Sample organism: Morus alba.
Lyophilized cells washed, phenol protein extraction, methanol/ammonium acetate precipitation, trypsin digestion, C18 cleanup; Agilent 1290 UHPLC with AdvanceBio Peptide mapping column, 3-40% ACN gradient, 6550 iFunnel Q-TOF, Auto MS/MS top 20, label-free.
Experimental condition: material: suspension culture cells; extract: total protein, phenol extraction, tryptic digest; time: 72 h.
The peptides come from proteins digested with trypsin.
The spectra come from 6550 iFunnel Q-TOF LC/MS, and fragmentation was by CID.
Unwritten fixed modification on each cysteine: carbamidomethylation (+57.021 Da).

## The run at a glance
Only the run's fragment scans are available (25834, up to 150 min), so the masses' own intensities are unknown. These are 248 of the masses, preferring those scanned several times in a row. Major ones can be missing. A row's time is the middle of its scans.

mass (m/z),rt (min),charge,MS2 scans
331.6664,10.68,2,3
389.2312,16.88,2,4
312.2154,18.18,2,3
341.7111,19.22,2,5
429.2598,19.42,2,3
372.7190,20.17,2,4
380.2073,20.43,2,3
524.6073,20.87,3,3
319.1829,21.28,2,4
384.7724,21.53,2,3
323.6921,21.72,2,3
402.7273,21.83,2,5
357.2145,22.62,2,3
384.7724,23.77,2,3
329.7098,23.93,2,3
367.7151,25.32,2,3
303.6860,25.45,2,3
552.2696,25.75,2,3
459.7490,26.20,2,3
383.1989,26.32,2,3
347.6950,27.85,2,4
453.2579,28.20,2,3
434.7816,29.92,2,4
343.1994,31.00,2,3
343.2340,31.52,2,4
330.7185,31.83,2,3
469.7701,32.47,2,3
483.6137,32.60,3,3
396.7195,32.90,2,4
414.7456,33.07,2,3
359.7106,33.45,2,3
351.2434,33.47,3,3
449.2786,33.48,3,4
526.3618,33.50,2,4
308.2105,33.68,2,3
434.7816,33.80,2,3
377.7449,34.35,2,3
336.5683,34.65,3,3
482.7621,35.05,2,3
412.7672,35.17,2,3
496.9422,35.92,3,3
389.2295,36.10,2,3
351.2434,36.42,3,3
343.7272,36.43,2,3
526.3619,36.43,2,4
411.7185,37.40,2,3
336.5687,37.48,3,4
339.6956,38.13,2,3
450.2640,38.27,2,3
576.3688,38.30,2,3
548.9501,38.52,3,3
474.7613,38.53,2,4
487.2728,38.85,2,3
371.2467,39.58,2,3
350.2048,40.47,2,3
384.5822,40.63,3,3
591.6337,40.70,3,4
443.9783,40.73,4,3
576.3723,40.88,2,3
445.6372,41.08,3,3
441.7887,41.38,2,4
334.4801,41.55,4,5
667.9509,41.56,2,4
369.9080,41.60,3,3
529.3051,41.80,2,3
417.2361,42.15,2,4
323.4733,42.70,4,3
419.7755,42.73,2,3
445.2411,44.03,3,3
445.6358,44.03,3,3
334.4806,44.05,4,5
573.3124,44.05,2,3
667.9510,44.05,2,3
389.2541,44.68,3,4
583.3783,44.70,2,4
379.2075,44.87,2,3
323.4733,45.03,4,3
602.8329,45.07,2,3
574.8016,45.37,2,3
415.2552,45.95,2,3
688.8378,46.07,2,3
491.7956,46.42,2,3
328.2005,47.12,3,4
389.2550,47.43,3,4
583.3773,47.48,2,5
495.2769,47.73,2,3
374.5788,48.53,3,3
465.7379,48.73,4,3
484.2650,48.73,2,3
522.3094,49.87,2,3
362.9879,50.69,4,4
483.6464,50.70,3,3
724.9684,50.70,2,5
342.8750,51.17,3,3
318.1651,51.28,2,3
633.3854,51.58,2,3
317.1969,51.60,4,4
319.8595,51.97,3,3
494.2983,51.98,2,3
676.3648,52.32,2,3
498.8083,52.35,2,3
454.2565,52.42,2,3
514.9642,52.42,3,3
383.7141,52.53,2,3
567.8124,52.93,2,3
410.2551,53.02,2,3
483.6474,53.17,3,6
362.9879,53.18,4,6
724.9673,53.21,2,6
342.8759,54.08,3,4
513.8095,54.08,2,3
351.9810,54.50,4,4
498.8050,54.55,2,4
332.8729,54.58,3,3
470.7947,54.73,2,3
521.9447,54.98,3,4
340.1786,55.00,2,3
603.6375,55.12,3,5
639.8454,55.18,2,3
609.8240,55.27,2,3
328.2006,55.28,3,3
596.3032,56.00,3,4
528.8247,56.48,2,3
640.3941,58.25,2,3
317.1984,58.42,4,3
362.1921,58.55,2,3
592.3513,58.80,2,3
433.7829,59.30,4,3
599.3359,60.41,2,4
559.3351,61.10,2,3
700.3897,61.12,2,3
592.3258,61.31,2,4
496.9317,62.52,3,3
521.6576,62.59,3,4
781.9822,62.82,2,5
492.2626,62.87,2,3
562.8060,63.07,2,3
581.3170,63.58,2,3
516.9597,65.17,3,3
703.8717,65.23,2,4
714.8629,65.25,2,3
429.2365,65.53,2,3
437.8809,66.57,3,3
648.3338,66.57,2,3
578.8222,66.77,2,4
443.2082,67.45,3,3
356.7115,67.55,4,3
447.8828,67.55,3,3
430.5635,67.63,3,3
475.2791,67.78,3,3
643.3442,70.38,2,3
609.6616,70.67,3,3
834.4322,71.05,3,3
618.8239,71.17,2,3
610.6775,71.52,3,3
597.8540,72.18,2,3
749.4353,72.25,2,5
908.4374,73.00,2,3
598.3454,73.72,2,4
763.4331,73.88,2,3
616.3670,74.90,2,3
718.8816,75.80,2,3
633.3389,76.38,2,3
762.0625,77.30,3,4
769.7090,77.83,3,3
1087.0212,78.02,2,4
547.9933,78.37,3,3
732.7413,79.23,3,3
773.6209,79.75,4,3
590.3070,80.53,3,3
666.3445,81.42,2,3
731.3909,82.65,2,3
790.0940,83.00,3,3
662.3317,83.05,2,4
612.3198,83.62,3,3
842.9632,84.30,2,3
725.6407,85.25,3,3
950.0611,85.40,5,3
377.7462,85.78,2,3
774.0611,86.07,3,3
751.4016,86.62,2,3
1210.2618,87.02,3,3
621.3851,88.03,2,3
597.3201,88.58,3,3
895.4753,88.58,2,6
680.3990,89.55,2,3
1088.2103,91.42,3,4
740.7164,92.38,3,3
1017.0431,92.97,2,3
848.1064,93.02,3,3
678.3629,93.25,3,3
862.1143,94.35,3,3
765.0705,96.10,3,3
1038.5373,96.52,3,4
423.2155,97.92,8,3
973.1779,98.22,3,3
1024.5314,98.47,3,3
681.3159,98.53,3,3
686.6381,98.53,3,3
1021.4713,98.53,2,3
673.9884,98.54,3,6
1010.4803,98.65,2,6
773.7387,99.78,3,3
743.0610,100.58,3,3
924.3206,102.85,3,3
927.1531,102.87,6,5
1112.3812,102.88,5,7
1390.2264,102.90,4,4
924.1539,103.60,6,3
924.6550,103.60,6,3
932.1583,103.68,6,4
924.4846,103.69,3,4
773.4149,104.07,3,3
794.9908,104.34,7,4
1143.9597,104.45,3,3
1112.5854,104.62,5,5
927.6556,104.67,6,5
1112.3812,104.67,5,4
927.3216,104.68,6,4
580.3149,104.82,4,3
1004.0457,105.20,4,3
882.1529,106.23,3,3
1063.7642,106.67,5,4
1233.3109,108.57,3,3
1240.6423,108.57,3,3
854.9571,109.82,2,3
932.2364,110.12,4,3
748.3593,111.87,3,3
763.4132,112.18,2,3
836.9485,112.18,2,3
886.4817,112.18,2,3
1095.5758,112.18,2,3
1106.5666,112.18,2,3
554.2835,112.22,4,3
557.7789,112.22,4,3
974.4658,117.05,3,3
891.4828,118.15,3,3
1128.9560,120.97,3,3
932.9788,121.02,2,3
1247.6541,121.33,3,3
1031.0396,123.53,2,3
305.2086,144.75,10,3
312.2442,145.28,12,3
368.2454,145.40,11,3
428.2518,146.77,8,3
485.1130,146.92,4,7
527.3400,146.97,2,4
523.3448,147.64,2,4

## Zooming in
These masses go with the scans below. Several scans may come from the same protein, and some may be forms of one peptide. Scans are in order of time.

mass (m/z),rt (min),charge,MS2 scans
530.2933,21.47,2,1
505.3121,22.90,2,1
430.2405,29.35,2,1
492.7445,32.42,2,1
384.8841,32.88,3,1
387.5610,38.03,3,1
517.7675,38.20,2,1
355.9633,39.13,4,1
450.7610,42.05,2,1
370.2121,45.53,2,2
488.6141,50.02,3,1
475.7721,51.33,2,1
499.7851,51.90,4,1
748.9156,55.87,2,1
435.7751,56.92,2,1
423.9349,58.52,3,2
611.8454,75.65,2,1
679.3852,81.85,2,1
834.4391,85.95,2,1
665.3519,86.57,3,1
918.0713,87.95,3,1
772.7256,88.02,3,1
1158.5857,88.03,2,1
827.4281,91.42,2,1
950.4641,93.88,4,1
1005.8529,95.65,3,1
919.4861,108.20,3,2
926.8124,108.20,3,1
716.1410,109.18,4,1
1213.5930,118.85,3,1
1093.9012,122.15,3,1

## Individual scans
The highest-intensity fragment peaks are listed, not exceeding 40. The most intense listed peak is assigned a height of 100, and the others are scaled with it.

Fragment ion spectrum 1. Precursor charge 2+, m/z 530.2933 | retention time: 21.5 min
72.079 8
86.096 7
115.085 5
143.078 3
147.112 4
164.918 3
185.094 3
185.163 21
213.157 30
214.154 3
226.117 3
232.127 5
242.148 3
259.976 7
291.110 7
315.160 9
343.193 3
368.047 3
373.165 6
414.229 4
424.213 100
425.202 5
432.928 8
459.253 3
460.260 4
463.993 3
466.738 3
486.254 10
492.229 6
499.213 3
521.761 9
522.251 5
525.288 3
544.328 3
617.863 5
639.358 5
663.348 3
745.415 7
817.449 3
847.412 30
Peaks accounted for: 147.112 y(1) +K, 745.415 y(7), 459.253 y(9)^2+ +TA, 143.078 b(2) +AA, 315.160 b(4) +TA, 414.229 b(5) +V, 486.254 y(10)-NH3^2+, 226.117 b(3)-H2O, 115.085 a(2), 72.079 imm. V, 86.096 imm. L/I
Candidate peptides:
1. AATAVANSLNK | high

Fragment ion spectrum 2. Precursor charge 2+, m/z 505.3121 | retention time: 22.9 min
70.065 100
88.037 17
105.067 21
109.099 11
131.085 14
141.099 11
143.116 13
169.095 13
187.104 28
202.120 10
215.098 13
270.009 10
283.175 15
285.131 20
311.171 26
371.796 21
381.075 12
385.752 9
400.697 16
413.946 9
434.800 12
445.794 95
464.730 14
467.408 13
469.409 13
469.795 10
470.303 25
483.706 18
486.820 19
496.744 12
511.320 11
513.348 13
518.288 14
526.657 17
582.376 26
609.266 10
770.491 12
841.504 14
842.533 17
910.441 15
Peaks accounted for: 513.348 y(4), 770.491 y(7) +AVS, 385.752 y(7)^2+, 469.795 y(9)^2+ +PA, 169.095 b(2) +AP, 311.171 b(4) +AA, 582.376 y(5)-H2O, 283.175 a(4), 70.065 imm. P
Candidate peptides:
1. APAAVSIKPR | very high

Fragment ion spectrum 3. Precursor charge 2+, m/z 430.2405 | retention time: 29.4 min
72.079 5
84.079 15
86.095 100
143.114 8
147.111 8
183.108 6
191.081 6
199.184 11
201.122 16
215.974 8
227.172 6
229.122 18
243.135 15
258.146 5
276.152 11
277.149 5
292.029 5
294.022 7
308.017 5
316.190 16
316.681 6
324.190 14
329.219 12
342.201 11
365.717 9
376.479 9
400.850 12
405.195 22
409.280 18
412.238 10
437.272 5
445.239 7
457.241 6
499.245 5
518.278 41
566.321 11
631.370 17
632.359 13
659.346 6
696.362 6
Peaks accounted for: 147.111 y(1) +K, 276.152 y(2) +E, 405.195 y(3) +E, 518.278 y(4) +L, 631.370 y(5) +L, 316.190 y(5)^2+, 365.717 y(6)^2+ +V, 229.122 b(2) +EV, 342.201 b(3) +L, 258.146 y(2)-H2O, 324.190 b(3)-H2O, 437.272 b(4)-H2O, 566.321 b(5)-H2O, 201.122 a(2), 227.172 int LL, 72.079 imm. V, 84.079 imm. K-NH3, 86.095 imm. L/I
Candidate peptides:
1. EVLLEEK | very high

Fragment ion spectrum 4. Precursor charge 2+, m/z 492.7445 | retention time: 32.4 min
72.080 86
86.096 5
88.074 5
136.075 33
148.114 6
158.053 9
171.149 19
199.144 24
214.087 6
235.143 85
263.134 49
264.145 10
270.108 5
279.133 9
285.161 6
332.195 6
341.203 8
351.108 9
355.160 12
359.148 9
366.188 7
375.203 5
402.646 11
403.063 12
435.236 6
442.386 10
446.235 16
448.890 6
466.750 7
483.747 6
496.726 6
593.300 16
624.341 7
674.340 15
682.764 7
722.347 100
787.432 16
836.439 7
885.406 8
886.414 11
Peaks accounted for: 722.347 y(6), 885.406 y(7) +Y, 263.134 b(2) +VY, 235.143 a(2), 483.747 p-H2O^2+, 72.080 imm. V, 136.075 imm. Y
Candidate peptides:
1. VYVETM[Oxidation]AR | moderate

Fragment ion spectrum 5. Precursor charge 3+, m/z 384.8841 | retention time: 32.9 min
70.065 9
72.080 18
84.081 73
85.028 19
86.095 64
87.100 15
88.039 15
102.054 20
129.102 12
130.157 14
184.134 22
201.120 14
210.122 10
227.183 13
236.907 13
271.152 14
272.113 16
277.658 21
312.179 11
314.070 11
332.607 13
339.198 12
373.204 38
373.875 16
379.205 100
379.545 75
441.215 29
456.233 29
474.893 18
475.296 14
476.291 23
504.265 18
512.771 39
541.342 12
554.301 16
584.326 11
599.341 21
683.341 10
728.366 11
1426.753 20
Peaks accounted for: 312.179 y(2) +HR, 441.215 y(3) +E, 554.301 y(4) +L, 277.658 y(4)^2+, 683.341 y(5) +E, 456.233 y(7)^2+ +DL, 512.771 y(8)^2+ +I, 599.341 b(5), 504.265 y(8)-NH3^2+, 339.198 b(3)-H2O, 379.205 p-NH3^3+, 84.081 imm. K-NH3, 86.095 imm. L/I, 88.039 imm. D, 102.054 imm. E, 87.100 imm. L/I M+1
Candidate peptides:
1. KIDLELEHR | very high

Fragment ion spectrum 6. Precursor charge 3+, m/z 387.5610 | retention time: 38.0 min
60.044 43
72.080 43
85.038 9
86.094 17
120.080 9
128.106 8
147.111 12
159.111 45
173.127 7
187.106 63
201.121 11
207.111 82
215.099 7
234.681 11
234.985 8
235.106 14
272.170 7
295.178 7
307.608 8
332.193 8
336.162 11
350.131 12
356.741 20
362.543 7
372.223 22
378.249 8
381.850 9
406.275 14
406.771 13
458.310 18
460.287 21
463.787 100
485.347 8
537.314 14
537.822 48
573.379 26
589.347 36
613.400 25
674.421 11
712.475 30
Peaks accounted for: 147.111 y(1) +K, 485.347 y(4) +KPL, 613.400 y(5) +Q, 712.475 y(6) +V, 356.741 y(6)^2+, 406.275 y(7)^2+ +V, 463.787 y(8)^2+ +D, 537.314 y(9)^2+ +F, 235.106 b(2) +SF, 350.131 b(3) +D, 60.044 a(1), 207.111 a(2), 72.080 imm. V, 86.094 imm. L/I, 120.080 imm. F
Candidate peptides:
1. SFDVVQKPLK | very high

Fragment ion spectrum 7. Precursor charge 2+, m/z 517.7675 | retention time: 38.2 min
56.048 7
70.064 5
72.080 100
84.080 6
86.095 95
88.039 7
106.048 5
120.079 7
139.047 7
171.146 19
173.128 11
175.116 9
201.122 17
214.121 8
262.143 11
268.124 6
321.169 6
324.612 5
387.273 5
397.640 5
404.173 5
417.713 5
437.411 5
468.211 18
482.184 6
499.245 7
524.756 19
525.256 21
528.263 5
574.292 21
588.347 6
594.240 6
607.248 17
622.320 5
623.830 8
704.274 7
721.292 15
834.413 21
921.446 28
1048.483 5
Peaks accounted for: 175.116 y(1) +R, 387.273 y(3) +LV, 588.347 y(5) +NS, 834.413 y(7) +DM, 417.713 y(7)^2+, 921.446 y(8) +S, 201.122 b(2) +IS, 173.128 a(2), 72.080 imm. V, 86.095 imm. L/I, 88.039 imm. D
Candidate peptides:
1. ISDMNSLVR | very high

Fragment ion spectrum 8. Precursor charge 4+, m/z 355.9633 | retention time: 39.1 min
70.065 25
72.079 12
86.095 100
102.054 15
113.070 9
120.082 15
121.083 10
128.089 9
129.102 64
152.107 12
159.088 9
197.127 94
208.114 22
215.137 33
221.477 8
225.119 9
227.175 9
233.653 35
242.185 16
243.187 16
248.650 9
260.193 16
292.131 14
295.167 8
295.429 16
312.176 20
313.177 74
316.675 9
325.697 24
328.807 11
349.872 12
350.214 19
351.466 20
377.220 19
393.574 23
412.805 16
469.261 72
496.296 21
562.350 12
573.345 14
Peaks accounted for: 312.176 y(2) +HR, 496.296 y(4) +AL, 248.650 y(4)^2+, 377.220 y(7)^2+ +ASV, 469.261 y(9)^2+ +PS, 313.177 y(9)^3+, 295.429 y(11)^4+ +LK, 225.119 b(2)-H2O, 233.653 b(4)-H2O^2+, 325.697 b(6)-H2O^2+, 102.054 a(1), 215.137 a(2), 227.175 int LL, 242.185 int LK, 70.065 imm. P, 72.079 imm. V, 86.095 imm. L/I
Candidate peptides:
1. ELLKPSASVALHR | high

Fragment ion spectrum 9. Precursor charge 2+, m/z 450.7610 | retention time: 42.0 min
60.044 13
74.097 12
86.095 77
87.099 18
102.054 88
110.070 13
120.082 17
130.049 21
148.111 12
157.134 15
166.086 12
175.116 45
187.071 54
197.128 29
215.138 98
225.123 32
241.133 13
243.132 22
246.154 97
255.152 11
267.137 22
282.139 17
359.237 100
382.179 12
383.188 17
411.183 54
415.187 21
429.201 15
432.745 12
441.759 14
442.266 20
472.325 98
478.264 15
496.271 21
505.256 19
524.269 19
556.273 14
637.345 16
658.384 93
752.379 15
Peaks accounted for: 175.116 y(1) +R, 246.154 y(2) +A, 359.237 y(3) +I, 472.325 y(4) +L, 658.384 y(6) +GE, 243.132 b(2) +EI, 225.123 b(2)-H2O, 282.139 b(3)-H2O, 411.183 b(4)-H2O, 524.269 b(5)-H2O, 637.345 b(6)-H2O, 102.054 a(1), 215.138 a(2), 187.071 int GE, 86.095 imm. L/I, 87.099 imm. L/I M+1
Candidate peptides:
1. EIGELIAR | very high

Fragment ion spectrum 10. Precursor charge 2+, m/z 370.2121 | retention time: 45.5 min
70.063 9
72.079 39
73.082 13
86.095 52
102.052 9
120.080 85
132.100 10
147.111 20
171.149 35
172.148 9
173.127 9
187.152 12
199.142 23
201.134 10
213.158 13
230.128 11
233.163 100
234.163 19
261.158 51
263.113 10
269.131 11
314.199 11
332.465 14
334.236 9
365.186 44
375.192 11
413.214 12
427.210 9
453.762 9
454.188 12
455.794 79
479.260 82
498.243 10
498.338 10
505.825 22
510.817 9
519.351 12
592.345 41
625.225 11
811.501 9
Peaks accounted for: 147.111 y(1) +K, 592.345 y(6), 261.158 b(2) +FL, 479.260 b(4) +FA, 233.163 a(2), 86.095 imm. L/I, 120.080 imm. F
Candidate peptides:
1. FLFAGGK | high

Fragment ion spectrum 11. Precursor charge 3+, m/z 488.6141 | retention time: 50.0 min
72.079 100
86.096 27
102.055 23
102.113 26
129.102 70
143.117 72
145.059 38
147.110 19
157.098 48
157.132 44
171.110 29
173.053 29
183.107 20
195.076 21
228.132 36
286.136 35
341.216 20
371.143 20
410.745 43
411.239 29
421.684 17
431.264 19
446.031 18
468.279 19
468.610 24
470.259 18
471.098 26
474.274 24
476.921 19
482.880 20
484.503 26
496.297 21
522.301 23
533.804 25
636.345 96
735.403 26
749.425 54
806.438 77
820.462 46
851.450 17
Peaks accounted for: nothing assigned
Candidate peptides: unidentified

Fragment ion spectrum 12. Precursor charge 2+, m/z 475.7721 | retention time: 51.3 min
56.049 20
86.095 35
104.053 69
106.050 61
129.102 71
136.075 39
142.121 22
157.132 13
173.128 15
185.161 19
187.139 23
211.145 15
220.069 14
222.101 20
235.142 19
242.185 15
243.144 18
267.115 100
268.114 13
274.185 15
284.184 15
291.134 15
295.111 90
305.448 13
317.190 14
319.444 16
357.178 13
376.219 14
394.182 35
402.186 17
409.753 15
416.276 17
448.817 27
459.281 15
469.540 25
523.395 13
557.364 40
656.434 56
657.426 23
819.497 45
Peaks accounted for: 106.050 y(1) +S, 557.364 y(5), 656.434 y(6) +V, 819.497 y(7) +Y, 295.111 b(2) +MY, 394.182 b(3) +V, 267.115 a(2), 211.145 int PI, 242.185 int LK, 86.095 imm. L/I, 104.053 imm. M, 136.075 imm. Y
Candidate peptides:
1. MYVLKPIS | very high

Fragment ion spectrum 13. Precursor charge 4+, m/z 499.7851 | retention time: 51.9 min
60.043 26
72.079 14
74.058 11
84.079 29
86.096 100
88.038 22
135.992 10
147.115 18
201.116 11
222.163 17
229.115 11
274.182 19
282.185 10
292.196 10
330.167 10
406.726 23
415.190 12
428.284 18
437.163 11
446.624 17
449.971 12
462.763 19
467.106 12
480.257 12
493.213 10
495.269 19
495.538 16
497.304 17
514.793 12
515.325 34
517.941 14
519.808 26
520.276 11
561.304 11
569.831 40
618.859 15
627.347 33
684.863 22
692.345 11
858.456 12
Peaks accounted for: 147.115 y(1) +K, 561.304 y(6), 462.763 y(9)^2+ +ILH, 569.831 y(11)^2+ +TI, 627.347 y(12)^2+ +D, 684.863 y(13)^2+ +D, 428.284 b(4), 515.325 b(5) +S, 858.456 b(8) +LDD, 480.257 b(9)^2+ +T, 497.304 b(5)-H2O, 330.167 int DTI, 72.079 imm. V, 86.096 imm. L/I
Candidate peptides:
1. KVTVSLDDTIILHGGGDKK | very high

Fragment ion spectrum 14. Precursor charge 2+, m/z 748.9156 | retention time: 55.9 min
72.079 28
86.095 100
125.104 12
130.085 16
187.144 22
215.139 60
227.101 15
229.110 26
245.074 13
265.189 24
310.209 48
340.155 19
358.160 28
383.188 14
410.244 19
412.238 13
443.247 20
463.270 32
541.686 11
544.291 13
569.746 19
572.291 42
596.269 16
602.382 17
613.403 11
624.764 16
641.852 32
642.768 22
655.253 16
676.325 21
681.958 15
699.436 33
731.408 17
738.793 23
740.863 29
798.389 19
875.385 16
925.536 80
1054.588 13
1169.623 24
Peaks accounted for: 602.382 y(6), 699.436 y(7) +P, 925.536 y(9) +PE, 463.270 y(9)^2+, 1054.588 y(10) +E, 1169.623 y(11) +D, 641.852 y(12)^2+ +L, 215.139 b(2) +LT, 443.247 b(4) +LD, 572.291 b(5) +E, 798.389 b(7) +PE, 130.085 y(1)-NH3, 310.209 b(3)-H2O, 187.144 a(2), 227.101 int EP, 358.160 int LDE, 72.079 imm. V, 86.095 imm. L/I
Candidate peptides:
1. LTLDEPEPGVTVVK | high

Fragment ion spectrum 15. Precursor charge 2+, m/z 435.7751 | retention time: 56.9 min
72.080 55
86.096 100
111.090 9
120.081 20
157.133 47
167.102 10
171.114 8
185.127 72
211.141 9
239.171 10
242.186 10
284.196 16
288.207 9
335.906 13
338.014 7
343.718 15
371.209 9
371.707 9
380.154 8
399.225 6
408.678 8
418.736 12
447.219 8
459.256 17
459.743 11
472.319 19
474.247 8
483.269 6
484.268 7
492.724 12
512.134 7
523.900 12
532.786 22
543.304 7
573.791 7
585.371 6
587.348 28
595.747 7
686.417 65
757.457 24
Peaks accounted for: 288.207 y(2) +LR, 472.319 y(4) +AI, 587.348 y(5) +D, 686.417 y(6) +V, 343.718 y(6)^2+, 757.457 y(7) +A, 185.127 b(2) +LA, 284.196 b(3) +V, 399.225 b(4) +D, 157.133 a(2), 171.114 int AV, 72.080 imm. V, 86.096 imm. L/I
Candidate peptides:
1. LAVDAILR | very high

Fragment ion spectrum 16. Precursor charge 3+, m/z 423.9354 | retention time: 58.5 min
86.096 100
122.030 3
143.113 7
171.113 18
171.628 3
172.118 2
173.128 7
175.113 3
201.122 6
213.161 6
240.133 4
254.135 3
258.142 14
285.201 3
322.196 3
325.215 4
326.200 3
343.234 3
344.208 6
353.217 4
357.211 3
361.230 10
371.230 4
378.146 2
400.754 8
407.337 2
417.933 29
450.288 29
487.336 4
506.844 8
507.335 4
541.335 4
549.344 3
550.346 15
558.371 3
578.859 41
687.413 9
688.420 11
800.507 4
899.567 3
Peaks accounted for: 487.336 y(4), 558.371 y(5) +A, 687.413 y(6) +E, 344.208 y(6)^2+, 800.507 y(7) +I, 400.754 y(7)^2+, 899.567 y(8) +V, 450.288 y(8)^2+, 550.346 y(10)^2+ +SI, 578.859 y(11)^2+ +G, 171.113 b(2) +LG, 258.142 b(3) +S, 371.230 b(4) +I, 285.201 y(2)-H2O, 541.335 y(10)-H2O^2+, 240.133 b(3)-H2O, 353.217 b(4)-H2O, 343.234 a(4), 417.933 p-H2O^3+, 173.128 int SI-CO, 201.122 int SI, 213.161 int IV, 357.211 int GSIV, 86.096 imm. L/I, 172.118 b(2) M+1
Candidate peptides:
1. LGSIVIEAALKR | very high

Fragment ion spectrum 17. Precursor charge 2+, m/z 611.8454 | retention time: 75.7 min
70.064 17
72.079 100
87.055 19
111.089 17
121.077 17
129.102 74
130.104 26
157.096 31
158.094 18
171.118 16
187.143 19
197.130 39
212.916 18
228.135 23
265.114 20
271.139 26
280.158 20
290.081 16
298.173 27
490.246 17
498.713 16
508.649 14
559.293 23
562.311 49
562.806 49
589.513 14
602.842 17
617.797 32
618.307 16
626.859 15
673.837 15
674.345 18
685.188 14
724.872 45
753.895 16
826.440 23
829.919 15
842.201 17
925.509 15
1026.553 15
Peaks accounted for: 826.440 y(8), 925.509 y(9) +V, 1026.553 y(10) +T, 562.311 y(11)^2+ +P, 197.130 b(2) +VP, 298.173 b(3) +T, 129.102 y(1)-H2O, 602.842 p-H2O^2+, 70.064 imm. P, 72.079 imm. V
Candidate peptides:
1. VPTVSFLFAGGK | high

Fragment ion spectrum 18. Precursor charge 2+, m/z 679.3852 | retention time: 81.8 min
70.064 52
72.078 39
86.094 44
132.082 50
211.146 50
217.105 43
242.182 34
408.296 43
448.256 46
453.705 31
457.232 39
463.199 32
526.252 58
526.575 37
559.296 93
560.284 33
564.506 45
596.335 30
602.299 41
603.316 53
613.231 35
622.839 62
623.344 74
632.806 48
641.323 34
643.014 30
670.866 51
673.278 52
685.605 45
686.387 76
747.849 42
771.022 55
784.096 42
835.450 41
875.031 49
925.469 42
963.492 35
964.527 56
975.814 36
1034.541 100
Peaks accounted for: 559.296 y(4), 835.450 y(6) +YL, 963.492 y(7) +Q, 1034.541 y(8) +A, 622.839 y(10)^2+ +PL, 211.146 b(2) +IP, 686.387 b(6), 670.866 p-NH3^2+, 70.064 imm. P, 86.094 imm. L/I, 623.344 y(10)^2+ M+1
Candidate peptides:
1. IPLAQYLPTWR | very high

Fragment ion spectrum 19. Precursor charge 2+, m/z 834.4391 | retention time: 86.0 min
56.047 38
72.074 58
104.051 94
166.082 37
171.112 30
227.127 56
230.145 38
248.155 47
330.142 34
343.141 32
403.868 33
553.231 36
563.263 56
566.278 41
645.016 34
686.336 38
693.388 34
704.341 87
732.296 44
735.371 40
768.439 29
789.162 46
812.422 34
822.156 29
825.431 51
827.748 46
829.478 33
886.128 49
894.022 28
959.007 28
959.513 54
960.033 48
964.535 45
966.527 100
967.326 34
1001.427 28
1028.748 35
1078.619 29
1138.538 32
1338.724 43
Peaks accounted for: 693.388 y(7), 964.535 y(10) +GTL, 1338.724 y(14), 330.142 b(3) +TPM, 704.341 b(7), 230.145 y(2)-H2O, 686.336 b(7)-H2O, 171.112 a(2), 825.431 p-H2O^2+, 343.141 int PMGG, 104.051 imm. M
Candidate peptides:
1. TPMGGFLGTLSSLSATK | low

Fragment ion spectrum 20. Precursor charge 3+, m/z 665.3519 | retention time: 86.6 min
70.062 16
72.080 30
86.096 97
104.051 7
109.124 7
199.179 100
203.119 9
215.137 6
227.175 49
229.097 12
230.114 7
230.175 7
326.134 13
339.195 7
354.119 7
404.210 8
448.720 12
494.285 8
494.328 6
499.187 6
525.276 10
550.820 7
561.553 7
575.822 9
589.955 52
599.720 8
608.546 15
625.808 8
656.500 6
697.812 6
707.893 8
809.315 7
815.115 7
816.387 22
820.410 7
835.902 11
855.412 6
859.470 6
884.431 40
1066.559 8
Peaks accounted for: nothing assigned
Candidate peptides: no peptide assigned

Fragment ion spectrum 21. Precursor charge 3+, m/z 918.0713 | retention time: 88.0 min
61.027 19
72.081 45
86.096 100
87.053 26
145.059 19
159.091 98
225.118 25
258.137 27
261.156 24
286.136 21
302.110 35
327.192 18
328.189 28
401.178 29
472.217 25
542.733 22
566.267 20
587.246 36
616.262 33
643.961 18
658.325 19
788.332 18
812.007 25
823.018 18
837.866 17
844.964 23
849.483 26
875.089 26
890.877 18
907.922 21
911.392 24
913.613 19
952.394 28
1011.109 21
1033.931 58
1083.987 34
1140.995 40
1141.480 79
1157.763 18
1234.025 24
Peaks accounted for: 616.262 y(10)^2+, 788.332 y(14)^2+, 837.866 y(15)^2+ +V, 952.394 y(17)^2+ +ND, 1033.931 y(18)^2+ +Y, 1140.995 y(20)^2+ +DV, 1234.025 y(21)^2+ +W, 823.018 y(21)^3+, 286.136 b(3) +DGL, 472.217 b(4) +W, 587.246 b(5) +D, 145.059 a(2), 302.110 int WD, 401.178 int WDV, 72.081 imm. V, 86.096 imm. L/I, 87.053 imm. N, 159.091 imm. W
Candidate peptides:
1. DGLWDVYNDVGMGVCAEICAENHK | high

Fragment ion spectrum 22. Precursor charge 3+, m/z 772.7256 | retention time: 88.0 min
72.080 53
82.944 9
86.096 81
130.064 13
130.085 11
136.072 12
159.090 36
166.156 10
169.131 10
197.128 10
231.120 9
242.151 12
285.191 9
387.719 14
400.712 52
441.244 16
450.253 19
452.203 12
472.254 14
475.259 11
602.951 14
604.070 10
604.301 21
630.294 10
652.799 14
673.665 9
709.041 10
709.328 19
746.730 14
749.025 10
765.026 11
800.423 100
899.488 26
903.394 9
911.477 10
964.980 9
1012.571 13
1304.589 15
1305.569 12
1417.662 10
Peaks accounted for: 475.259 y(5), 604.301 y(6) +E, 800.423 y(8) +PV, 400.712 y(8)^2+, 899.488 y(9) +V, 450.253 y(9)^2+, 1012.571 y(10) +I, 242.151 b(3) +GIA, 441.244 b(5) +AQ, 1304.589 b(13), 1417.662 b(14) +I, 169.131 int VP-CO, 197.128 int VP, 72.080 imm. V, 86.096 imm. L/I, 159.090 imm. W
Candidate peptides:
1. GIAAQDSGAFAWEIVPVEVSGGR | high

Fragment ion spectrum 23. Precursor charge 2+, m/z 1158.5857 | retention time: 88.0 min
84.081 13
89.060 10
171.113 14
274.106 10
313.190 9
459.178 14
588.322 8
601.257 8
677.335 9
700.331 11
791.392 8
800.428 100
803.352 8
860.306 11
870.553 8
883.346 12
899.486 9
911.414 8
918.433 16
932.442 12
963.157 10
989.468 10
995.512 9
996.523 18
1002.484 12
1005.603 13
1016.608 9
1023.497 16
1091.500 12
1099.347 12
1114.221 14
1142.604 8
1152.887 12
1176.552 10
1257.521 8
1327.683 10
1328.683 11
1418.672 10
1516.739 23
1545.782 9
Peaks accounted for: 800.428 y(8), 899.486 y(9) +V, 1327.683 y(12) +WEI, 1545.782 y(14) +FA, 1002.484 y(19)^2+, 171.113 b(2) +GI, 313.190 b(4) +AA, 700.331 b(8), 918.433 b(10) +AF, 989.468 b(11) +A, 1516.739 b(15), 1328.683 y(12) M+1
Candidate peptides:
1. GIAAQDSGAFAWEIVPVEVSGGR | high

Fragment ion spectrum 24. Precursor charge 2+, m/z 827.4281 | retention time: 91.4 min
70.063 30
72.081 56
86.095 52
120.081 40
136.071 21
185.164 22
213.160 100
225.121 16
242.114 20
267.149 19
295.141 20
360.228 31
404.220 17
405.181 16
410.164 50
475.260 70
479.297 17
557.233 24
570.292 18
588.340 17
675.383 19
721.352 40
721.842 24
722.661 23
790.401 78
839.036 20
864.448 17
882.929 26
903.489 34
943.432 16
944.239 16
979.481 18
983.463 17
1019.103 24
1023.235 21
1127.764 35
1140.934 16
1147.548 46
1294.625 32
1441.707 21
Peaks accounted for: nothing assigned
Candidate peptides: none found

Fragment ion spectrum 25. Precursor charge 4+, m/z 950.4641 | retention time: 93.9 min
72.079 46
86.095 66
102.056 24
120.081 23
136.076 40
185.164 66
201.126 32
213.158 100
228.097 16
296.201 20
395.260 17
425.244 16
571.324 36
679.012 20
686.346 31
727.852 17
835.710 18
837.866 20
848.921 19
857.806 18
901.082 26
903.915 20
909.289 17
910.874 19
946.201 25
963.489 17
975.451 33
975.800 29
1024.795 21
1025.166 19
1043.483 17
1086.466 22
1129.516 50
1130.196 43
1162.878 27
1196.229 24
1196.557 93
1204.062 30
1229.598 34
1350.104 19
Peaks accounted for: 571.324 y(5), 686.346 y(6) +D, 1350.104 y(25)^2+, 975.451 y(27)^3+ +PQ, 1043.483 y(29)^3+ +GF, 1129.516 y(31)^3+ +EE, 1196.229 y(33)^3+ +TV, 213.158 b(2) +LV, 296.201 b(3)-H2O, 395.260 b(4)-H2O, 185.164 a(2), 946.201 p-NH3^4+, 72.079 imm. V, 86.095 imm. L/I, 102.056 imm. E, 120.081 imm. F, 136.076 imm. Y, 1196.557 y(33)^3+ M+1
Candidate peptides:
1. LVTVEEGFPQHGVGAEICASVVEDSFGYLDAPVER and a sodium ion in place of a proton (+21.982 Da), position not fixed by the fragments | very low

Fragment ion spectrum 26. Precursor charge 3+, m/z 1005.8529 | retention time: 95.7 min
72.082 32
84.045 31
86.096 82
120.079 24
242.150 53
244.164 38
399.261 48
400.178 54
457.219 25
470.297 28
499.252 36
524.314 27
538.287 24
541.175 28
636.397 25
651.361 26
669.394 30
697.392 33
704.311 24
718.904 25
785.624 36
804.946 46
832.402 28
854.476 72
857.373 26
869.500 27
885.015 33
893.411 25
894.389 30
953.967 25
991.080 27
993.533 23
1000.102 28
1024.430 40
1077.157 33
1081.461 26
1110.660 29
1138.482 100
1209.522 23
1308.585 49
Peaks accounted for: 244.164 y(2) +PK, 893.411 y(8), 1024.430 y(9) +M, 1081.461 y(10) +G, 1138.482 y(11) +G, 1209.522 y(12) +A, 1308.585 y(13) +V, 399.261 b(4), 470.297 b(5) +A, 669.394 b(7) +AQ, 869.500 b(9) +SI, 1110.660 b(11) +QL, 242.150 int IQ, 72.082 imm. V, 84.045 imm. E-H2O, 86.096 imm. L/I
Candidate peptides:
1. ATILAAQSIQLGINDVVVAGGMESMSNTPK | high

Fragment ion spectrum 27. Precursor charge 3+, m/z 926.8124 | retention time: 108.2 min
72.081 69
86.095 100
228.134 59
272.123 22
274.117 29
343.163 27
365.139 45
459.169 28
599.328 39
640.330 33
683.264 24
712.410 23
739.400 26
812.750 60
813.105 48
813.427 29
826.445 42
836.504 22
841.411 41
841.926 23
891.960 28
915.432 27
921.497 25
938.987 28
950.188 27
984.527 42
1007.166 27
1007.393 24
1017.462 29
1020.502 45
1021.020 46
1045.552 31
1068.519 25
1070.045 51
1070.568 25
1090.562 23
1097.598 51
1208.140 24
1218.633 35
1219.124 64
Peaks accounted for: 599.328 y(6), 712.410 y(7) +L, 826.445 y(8) +N, 984.527 y(10) +SA, 1097.598 y(11) +L, 1020.502 y(19)^2+, 1070.045 y(20)^2+ +V, 1218.633 y(23)^2+ +PSL, 228.134 b(3) +AGV, 343.163 b(4) +D, 640.330 b(7) +PSL, 739.400 b(8) +V, 272.123 int GVD, 72.081 imm. V, 86.095 imm. L/I
Candidate peptides:
1. AGVDPSLVQEVFFGNVLSANLGQAPAR, carrying a sodium ion in place of a proton (+21.982 Da) at an undetermined site | low

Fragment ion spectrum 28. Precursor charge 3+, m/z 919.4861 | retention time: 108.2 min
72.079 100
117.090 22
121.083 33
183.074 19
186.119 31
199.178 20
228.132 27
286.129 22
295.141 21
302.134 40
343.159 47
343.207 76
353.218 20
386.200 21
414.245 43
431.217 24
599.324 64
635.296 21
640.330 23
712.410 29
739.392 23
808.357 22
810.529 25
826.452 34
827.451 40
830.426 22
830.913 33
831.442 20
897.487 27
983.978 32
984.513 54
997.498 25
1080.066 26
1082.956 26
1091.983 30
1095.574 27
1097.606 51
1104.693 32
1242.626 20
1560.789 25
Peaks accounted for: 343.207 y(3) +PAR, 414.245 y(4) +A, 599.324 y(6) +GQ, 712.410 y(7) +L, 826.452 y(8) +N, 897.487 y(9) +A, 984.513 y(10) +S, 1097.606 y(11) +L, 831.442 y(16)^2+, 228.132 b(3) +AGV, 343.159 b(4) +D, 640.330 b(7) +PSL, 739.392 b(8) +V, 1095.574 b(11) +QEV, 1242.626 b(12) +F, 1560.789 b(15) +FGN, 386.200 int LSAN, 72.079 imm. V
Candidate peptides:
1. AGVDPSLVQEVFFGNVLSANLGQAPAR | very high

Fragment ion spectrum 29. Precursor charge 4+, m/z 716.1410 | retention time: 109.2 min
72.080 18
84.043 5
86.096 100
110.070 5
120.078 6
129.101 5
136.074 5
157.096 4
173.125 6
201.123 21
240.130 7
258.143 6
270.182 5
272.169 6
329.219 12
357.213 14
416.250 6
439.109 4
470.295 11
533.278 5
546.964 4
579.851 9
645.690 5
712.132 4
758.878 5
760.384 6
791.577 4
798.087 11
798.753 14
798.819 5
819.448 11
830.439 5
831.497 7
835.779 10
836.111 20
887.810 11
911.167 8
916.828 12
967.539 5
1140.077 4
Peaks accounted for: nothing assigned
Candidate peptides: no reliable match

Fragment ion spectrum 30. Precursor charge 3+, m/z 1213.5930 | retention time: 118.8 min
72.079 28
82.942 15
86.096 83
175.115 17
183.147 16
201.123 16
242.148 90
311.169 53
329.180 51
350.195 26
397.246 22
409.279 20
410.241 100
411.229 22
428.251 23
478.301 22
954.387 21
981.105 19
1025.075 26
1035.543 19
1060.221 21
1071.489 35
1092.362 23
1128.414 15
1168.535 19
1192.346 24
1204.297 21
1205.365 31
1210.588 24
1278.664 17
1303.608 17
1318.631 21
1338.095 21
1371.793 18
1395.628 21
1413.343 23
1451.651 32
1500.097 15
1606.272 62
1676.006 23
Peaks accounted for: 175.115 y(1) +R, 1303.608 y(12), 1451.651 y(26)^2+, 1606.272 y(29)^2+ +PLV, 242.148 b(2) +IQ, 329.180 b(3) +S, 428.251 b(4) +V, 311.169 b(3)-H2O, 410.241 b(4)-H2O, 411.229 b(4)-NH3, 409.279 int VPLV, 72.079 imm. V, 86.096 imm. L/I
Candidate peptides:
1. IQSVPLVIGQFMEMVDQNNGIVGSTTGSNYYVR with a sodium ion in place of a proton (+21.982 Da); the site is not settled | low

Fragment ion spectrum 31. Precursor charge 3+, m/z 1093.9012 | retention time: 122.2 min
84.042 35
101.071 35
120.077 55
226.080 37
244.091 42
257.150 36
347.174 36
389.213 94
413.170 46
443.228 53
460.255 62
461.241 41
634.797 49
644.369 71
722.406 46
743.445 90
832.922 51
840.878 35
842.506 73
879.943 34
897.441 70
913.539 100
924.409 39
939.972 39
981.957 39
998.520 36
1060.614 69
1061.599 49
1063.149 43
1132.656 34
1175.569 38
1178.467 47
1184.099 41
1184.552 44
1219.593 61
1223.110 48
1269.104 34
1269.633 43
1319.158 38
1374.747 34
Peaks accounted for: 389.213 y(3) +NQK, 460.255 y(4) +A, 644.369 y(6) +AL, 743.445 y(7) +V, 842.506 y(8) +V, 913.539 y(9) +A, 1060.614 y(10) +F, 1374.747 y(13) +NEA, 1219.593 b(22)^2+, 1269.104 b(23)^2+ +V, 443.228 y(4)-NH3, 1175.569 b(21)-NH3^2+, 461.241 int LEAF, 101.071 imm. Q
Candidate peptides:
1. AISHAGLEAFQIDFYEINEAFAVVALANQK | high

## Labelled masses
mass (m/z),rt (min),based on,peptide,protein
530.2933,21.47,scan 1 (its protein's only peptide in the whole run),AATAVANSLNK,Putative vesicle-associated membrane protein 726 (W9S386) (rests on one peptide)
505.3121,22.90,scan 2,APAAVSIKPR,AACT1
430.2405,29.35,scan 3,EVLLEEK,GDSL esterase/lipase (W9RCN6)
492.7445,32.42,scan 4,VYVETM[Oxidation]AR (uncertain),"Activator of 90 kDa heat shock protein ATPase-1-like protein (W9SFX3), if the peptide is right"
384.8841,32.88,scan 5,KIDLELEHR,GDSL esterase/lipase (W9RCN6)
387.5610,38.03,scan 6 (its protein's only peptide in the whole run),SFDVVQKPLK,Zinc finger CCCH domain-containing protein 3 (W9SF52) (rests on one peptide)
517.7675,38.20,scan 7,ISDMNSLVR,Chaperonin CPN60-like 2 (W9SI39)
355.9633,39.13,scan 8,ELLKPSASVALHR,26S protease regulatory subunit 6B-like protein (W9R6T4)
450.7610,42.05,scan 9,EIGELIAR,Chaperonin CPN60-like 2 (W9SI39)
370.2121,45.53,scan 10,FLFAGGK,Aspartic proteinase nepenthesin-1 (W9QRT3)
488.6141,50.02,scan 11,unassigned,-
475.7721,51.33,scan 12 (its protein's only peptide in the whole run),MYVLKPIS,Alpha-galactosidase (W9RUB7) (rests on one peptide)
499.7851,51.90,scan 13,KVTVSLDDTIILHGGGDKK,Chaperonin CPN60-like 2 (W9SI39)
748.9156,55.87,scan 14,LTLDEPEPGVTVVK,Activator of 90 kDa heat shock protein ATPase-1-like protein (W9SFX3)
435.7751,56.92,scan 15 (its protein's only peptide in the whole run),LAVDAILR,Ubiquitin carboxyl-terminal hydrolase (W9SJP3) (rests on one peptide)
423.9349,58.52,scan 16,LGSIVIEAALKR,AACT1
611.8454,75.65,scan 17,VPTVSFLFAGGK,Aspartic proteinase nepenthesin-1 (W9QRT3)
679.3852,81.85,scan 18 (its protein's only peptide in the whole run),IPLAQYLPTWR,NADH:ubiquinone oxidoreductase intermediate-associated protein 30 domain-containing protein (W9RRQ8) (rests on one peptide)
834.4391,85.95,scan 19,TPMGGFLGTLSSLSATK (uncertain),"AACT1, if the peptide is right"
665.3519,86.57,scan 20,unassigned,-
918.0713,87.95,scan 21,DGLWDVYNDVGMGVCAEICAENHK,AACT1
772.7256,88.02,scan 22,GIAAQDSGAFAWEIVPVEVSGGR,AACT1
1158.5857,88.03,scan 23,GIAAQDSGAFAWEIVPVEVSGGR,AACT1
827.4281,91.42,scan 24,unassigned,-
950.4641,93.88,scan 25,LVTVEEGFPQHGVGAEICASVVEDSFGYLDAPVER with a sodium ion in place of a proton (+21.982 Da); the site is not settled (only a guess),"Pyruvate dehydrogenase E1 component subunit beta (W9QLJ3), if the peptide is right"
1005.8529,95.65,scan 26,ATILAAQSIQLGINDVVVAGGMESMSNTPK,AACT1
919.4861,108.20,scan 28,AGVDPSLVQEVFFGNVLSANLGQAPAR,AACT1
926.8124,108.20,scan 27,AGVDPSLVQEVFFGNVLSANLGQAPAR + a sodium ion in place of a proton (+21.982 Da) (site open) (only a guess),"AACT1, if the peptide is right"
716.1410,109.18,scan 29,unassigned,-
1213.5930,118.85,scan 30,"IQSVPLVIGQFMEMVDQNNGIVGSTTGSNYYVR, carrying a sodium ion in place of a proton (+21.982 Da) at an undetermined site (only a guess)","26S protease regulatory subunit 6B-like protein (W9R6T4), if the peptide is right"
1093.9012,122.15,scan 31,AISHAGLEAFQIDFYEINEAFAVVALANQK,AACT1

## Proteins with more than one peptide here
- Scans 2, 16, 21, 22, 23, 26, 28 and 31: 7 peptides of Acetyl-CoA acetyltransferase 1 (AACT1, A0A1D8KVU8, Morus alba). These scans cover residues 2-11, 38-76, 103-132, 155-178, 195-217 and 310-339 of its 403 residues. Scans 19 and 27 may belong here too.
- Scans 3 and 5: 2 peptides of GDSL esterase/lipase (L484_027679, W9RCN6, Morus notabilis). These scans cover residues 301-307 and 313-321 of its 840 residues.
- Scans 7, 9 and 13: 3 peptides of Chaperonin CPN60-like 2 (L484_005105, W9SI39, Morus notabilis). These scans cover residues 142-149, 212-220 and 307-325 of its 528 residues.
- Scans 10 and 17: 2 peptides of Aspartic proteinase nepenthesin-1 (L484_004280, W9QRT3, Morus notabilis). These scans cover residues 424-435 of its 494 residues.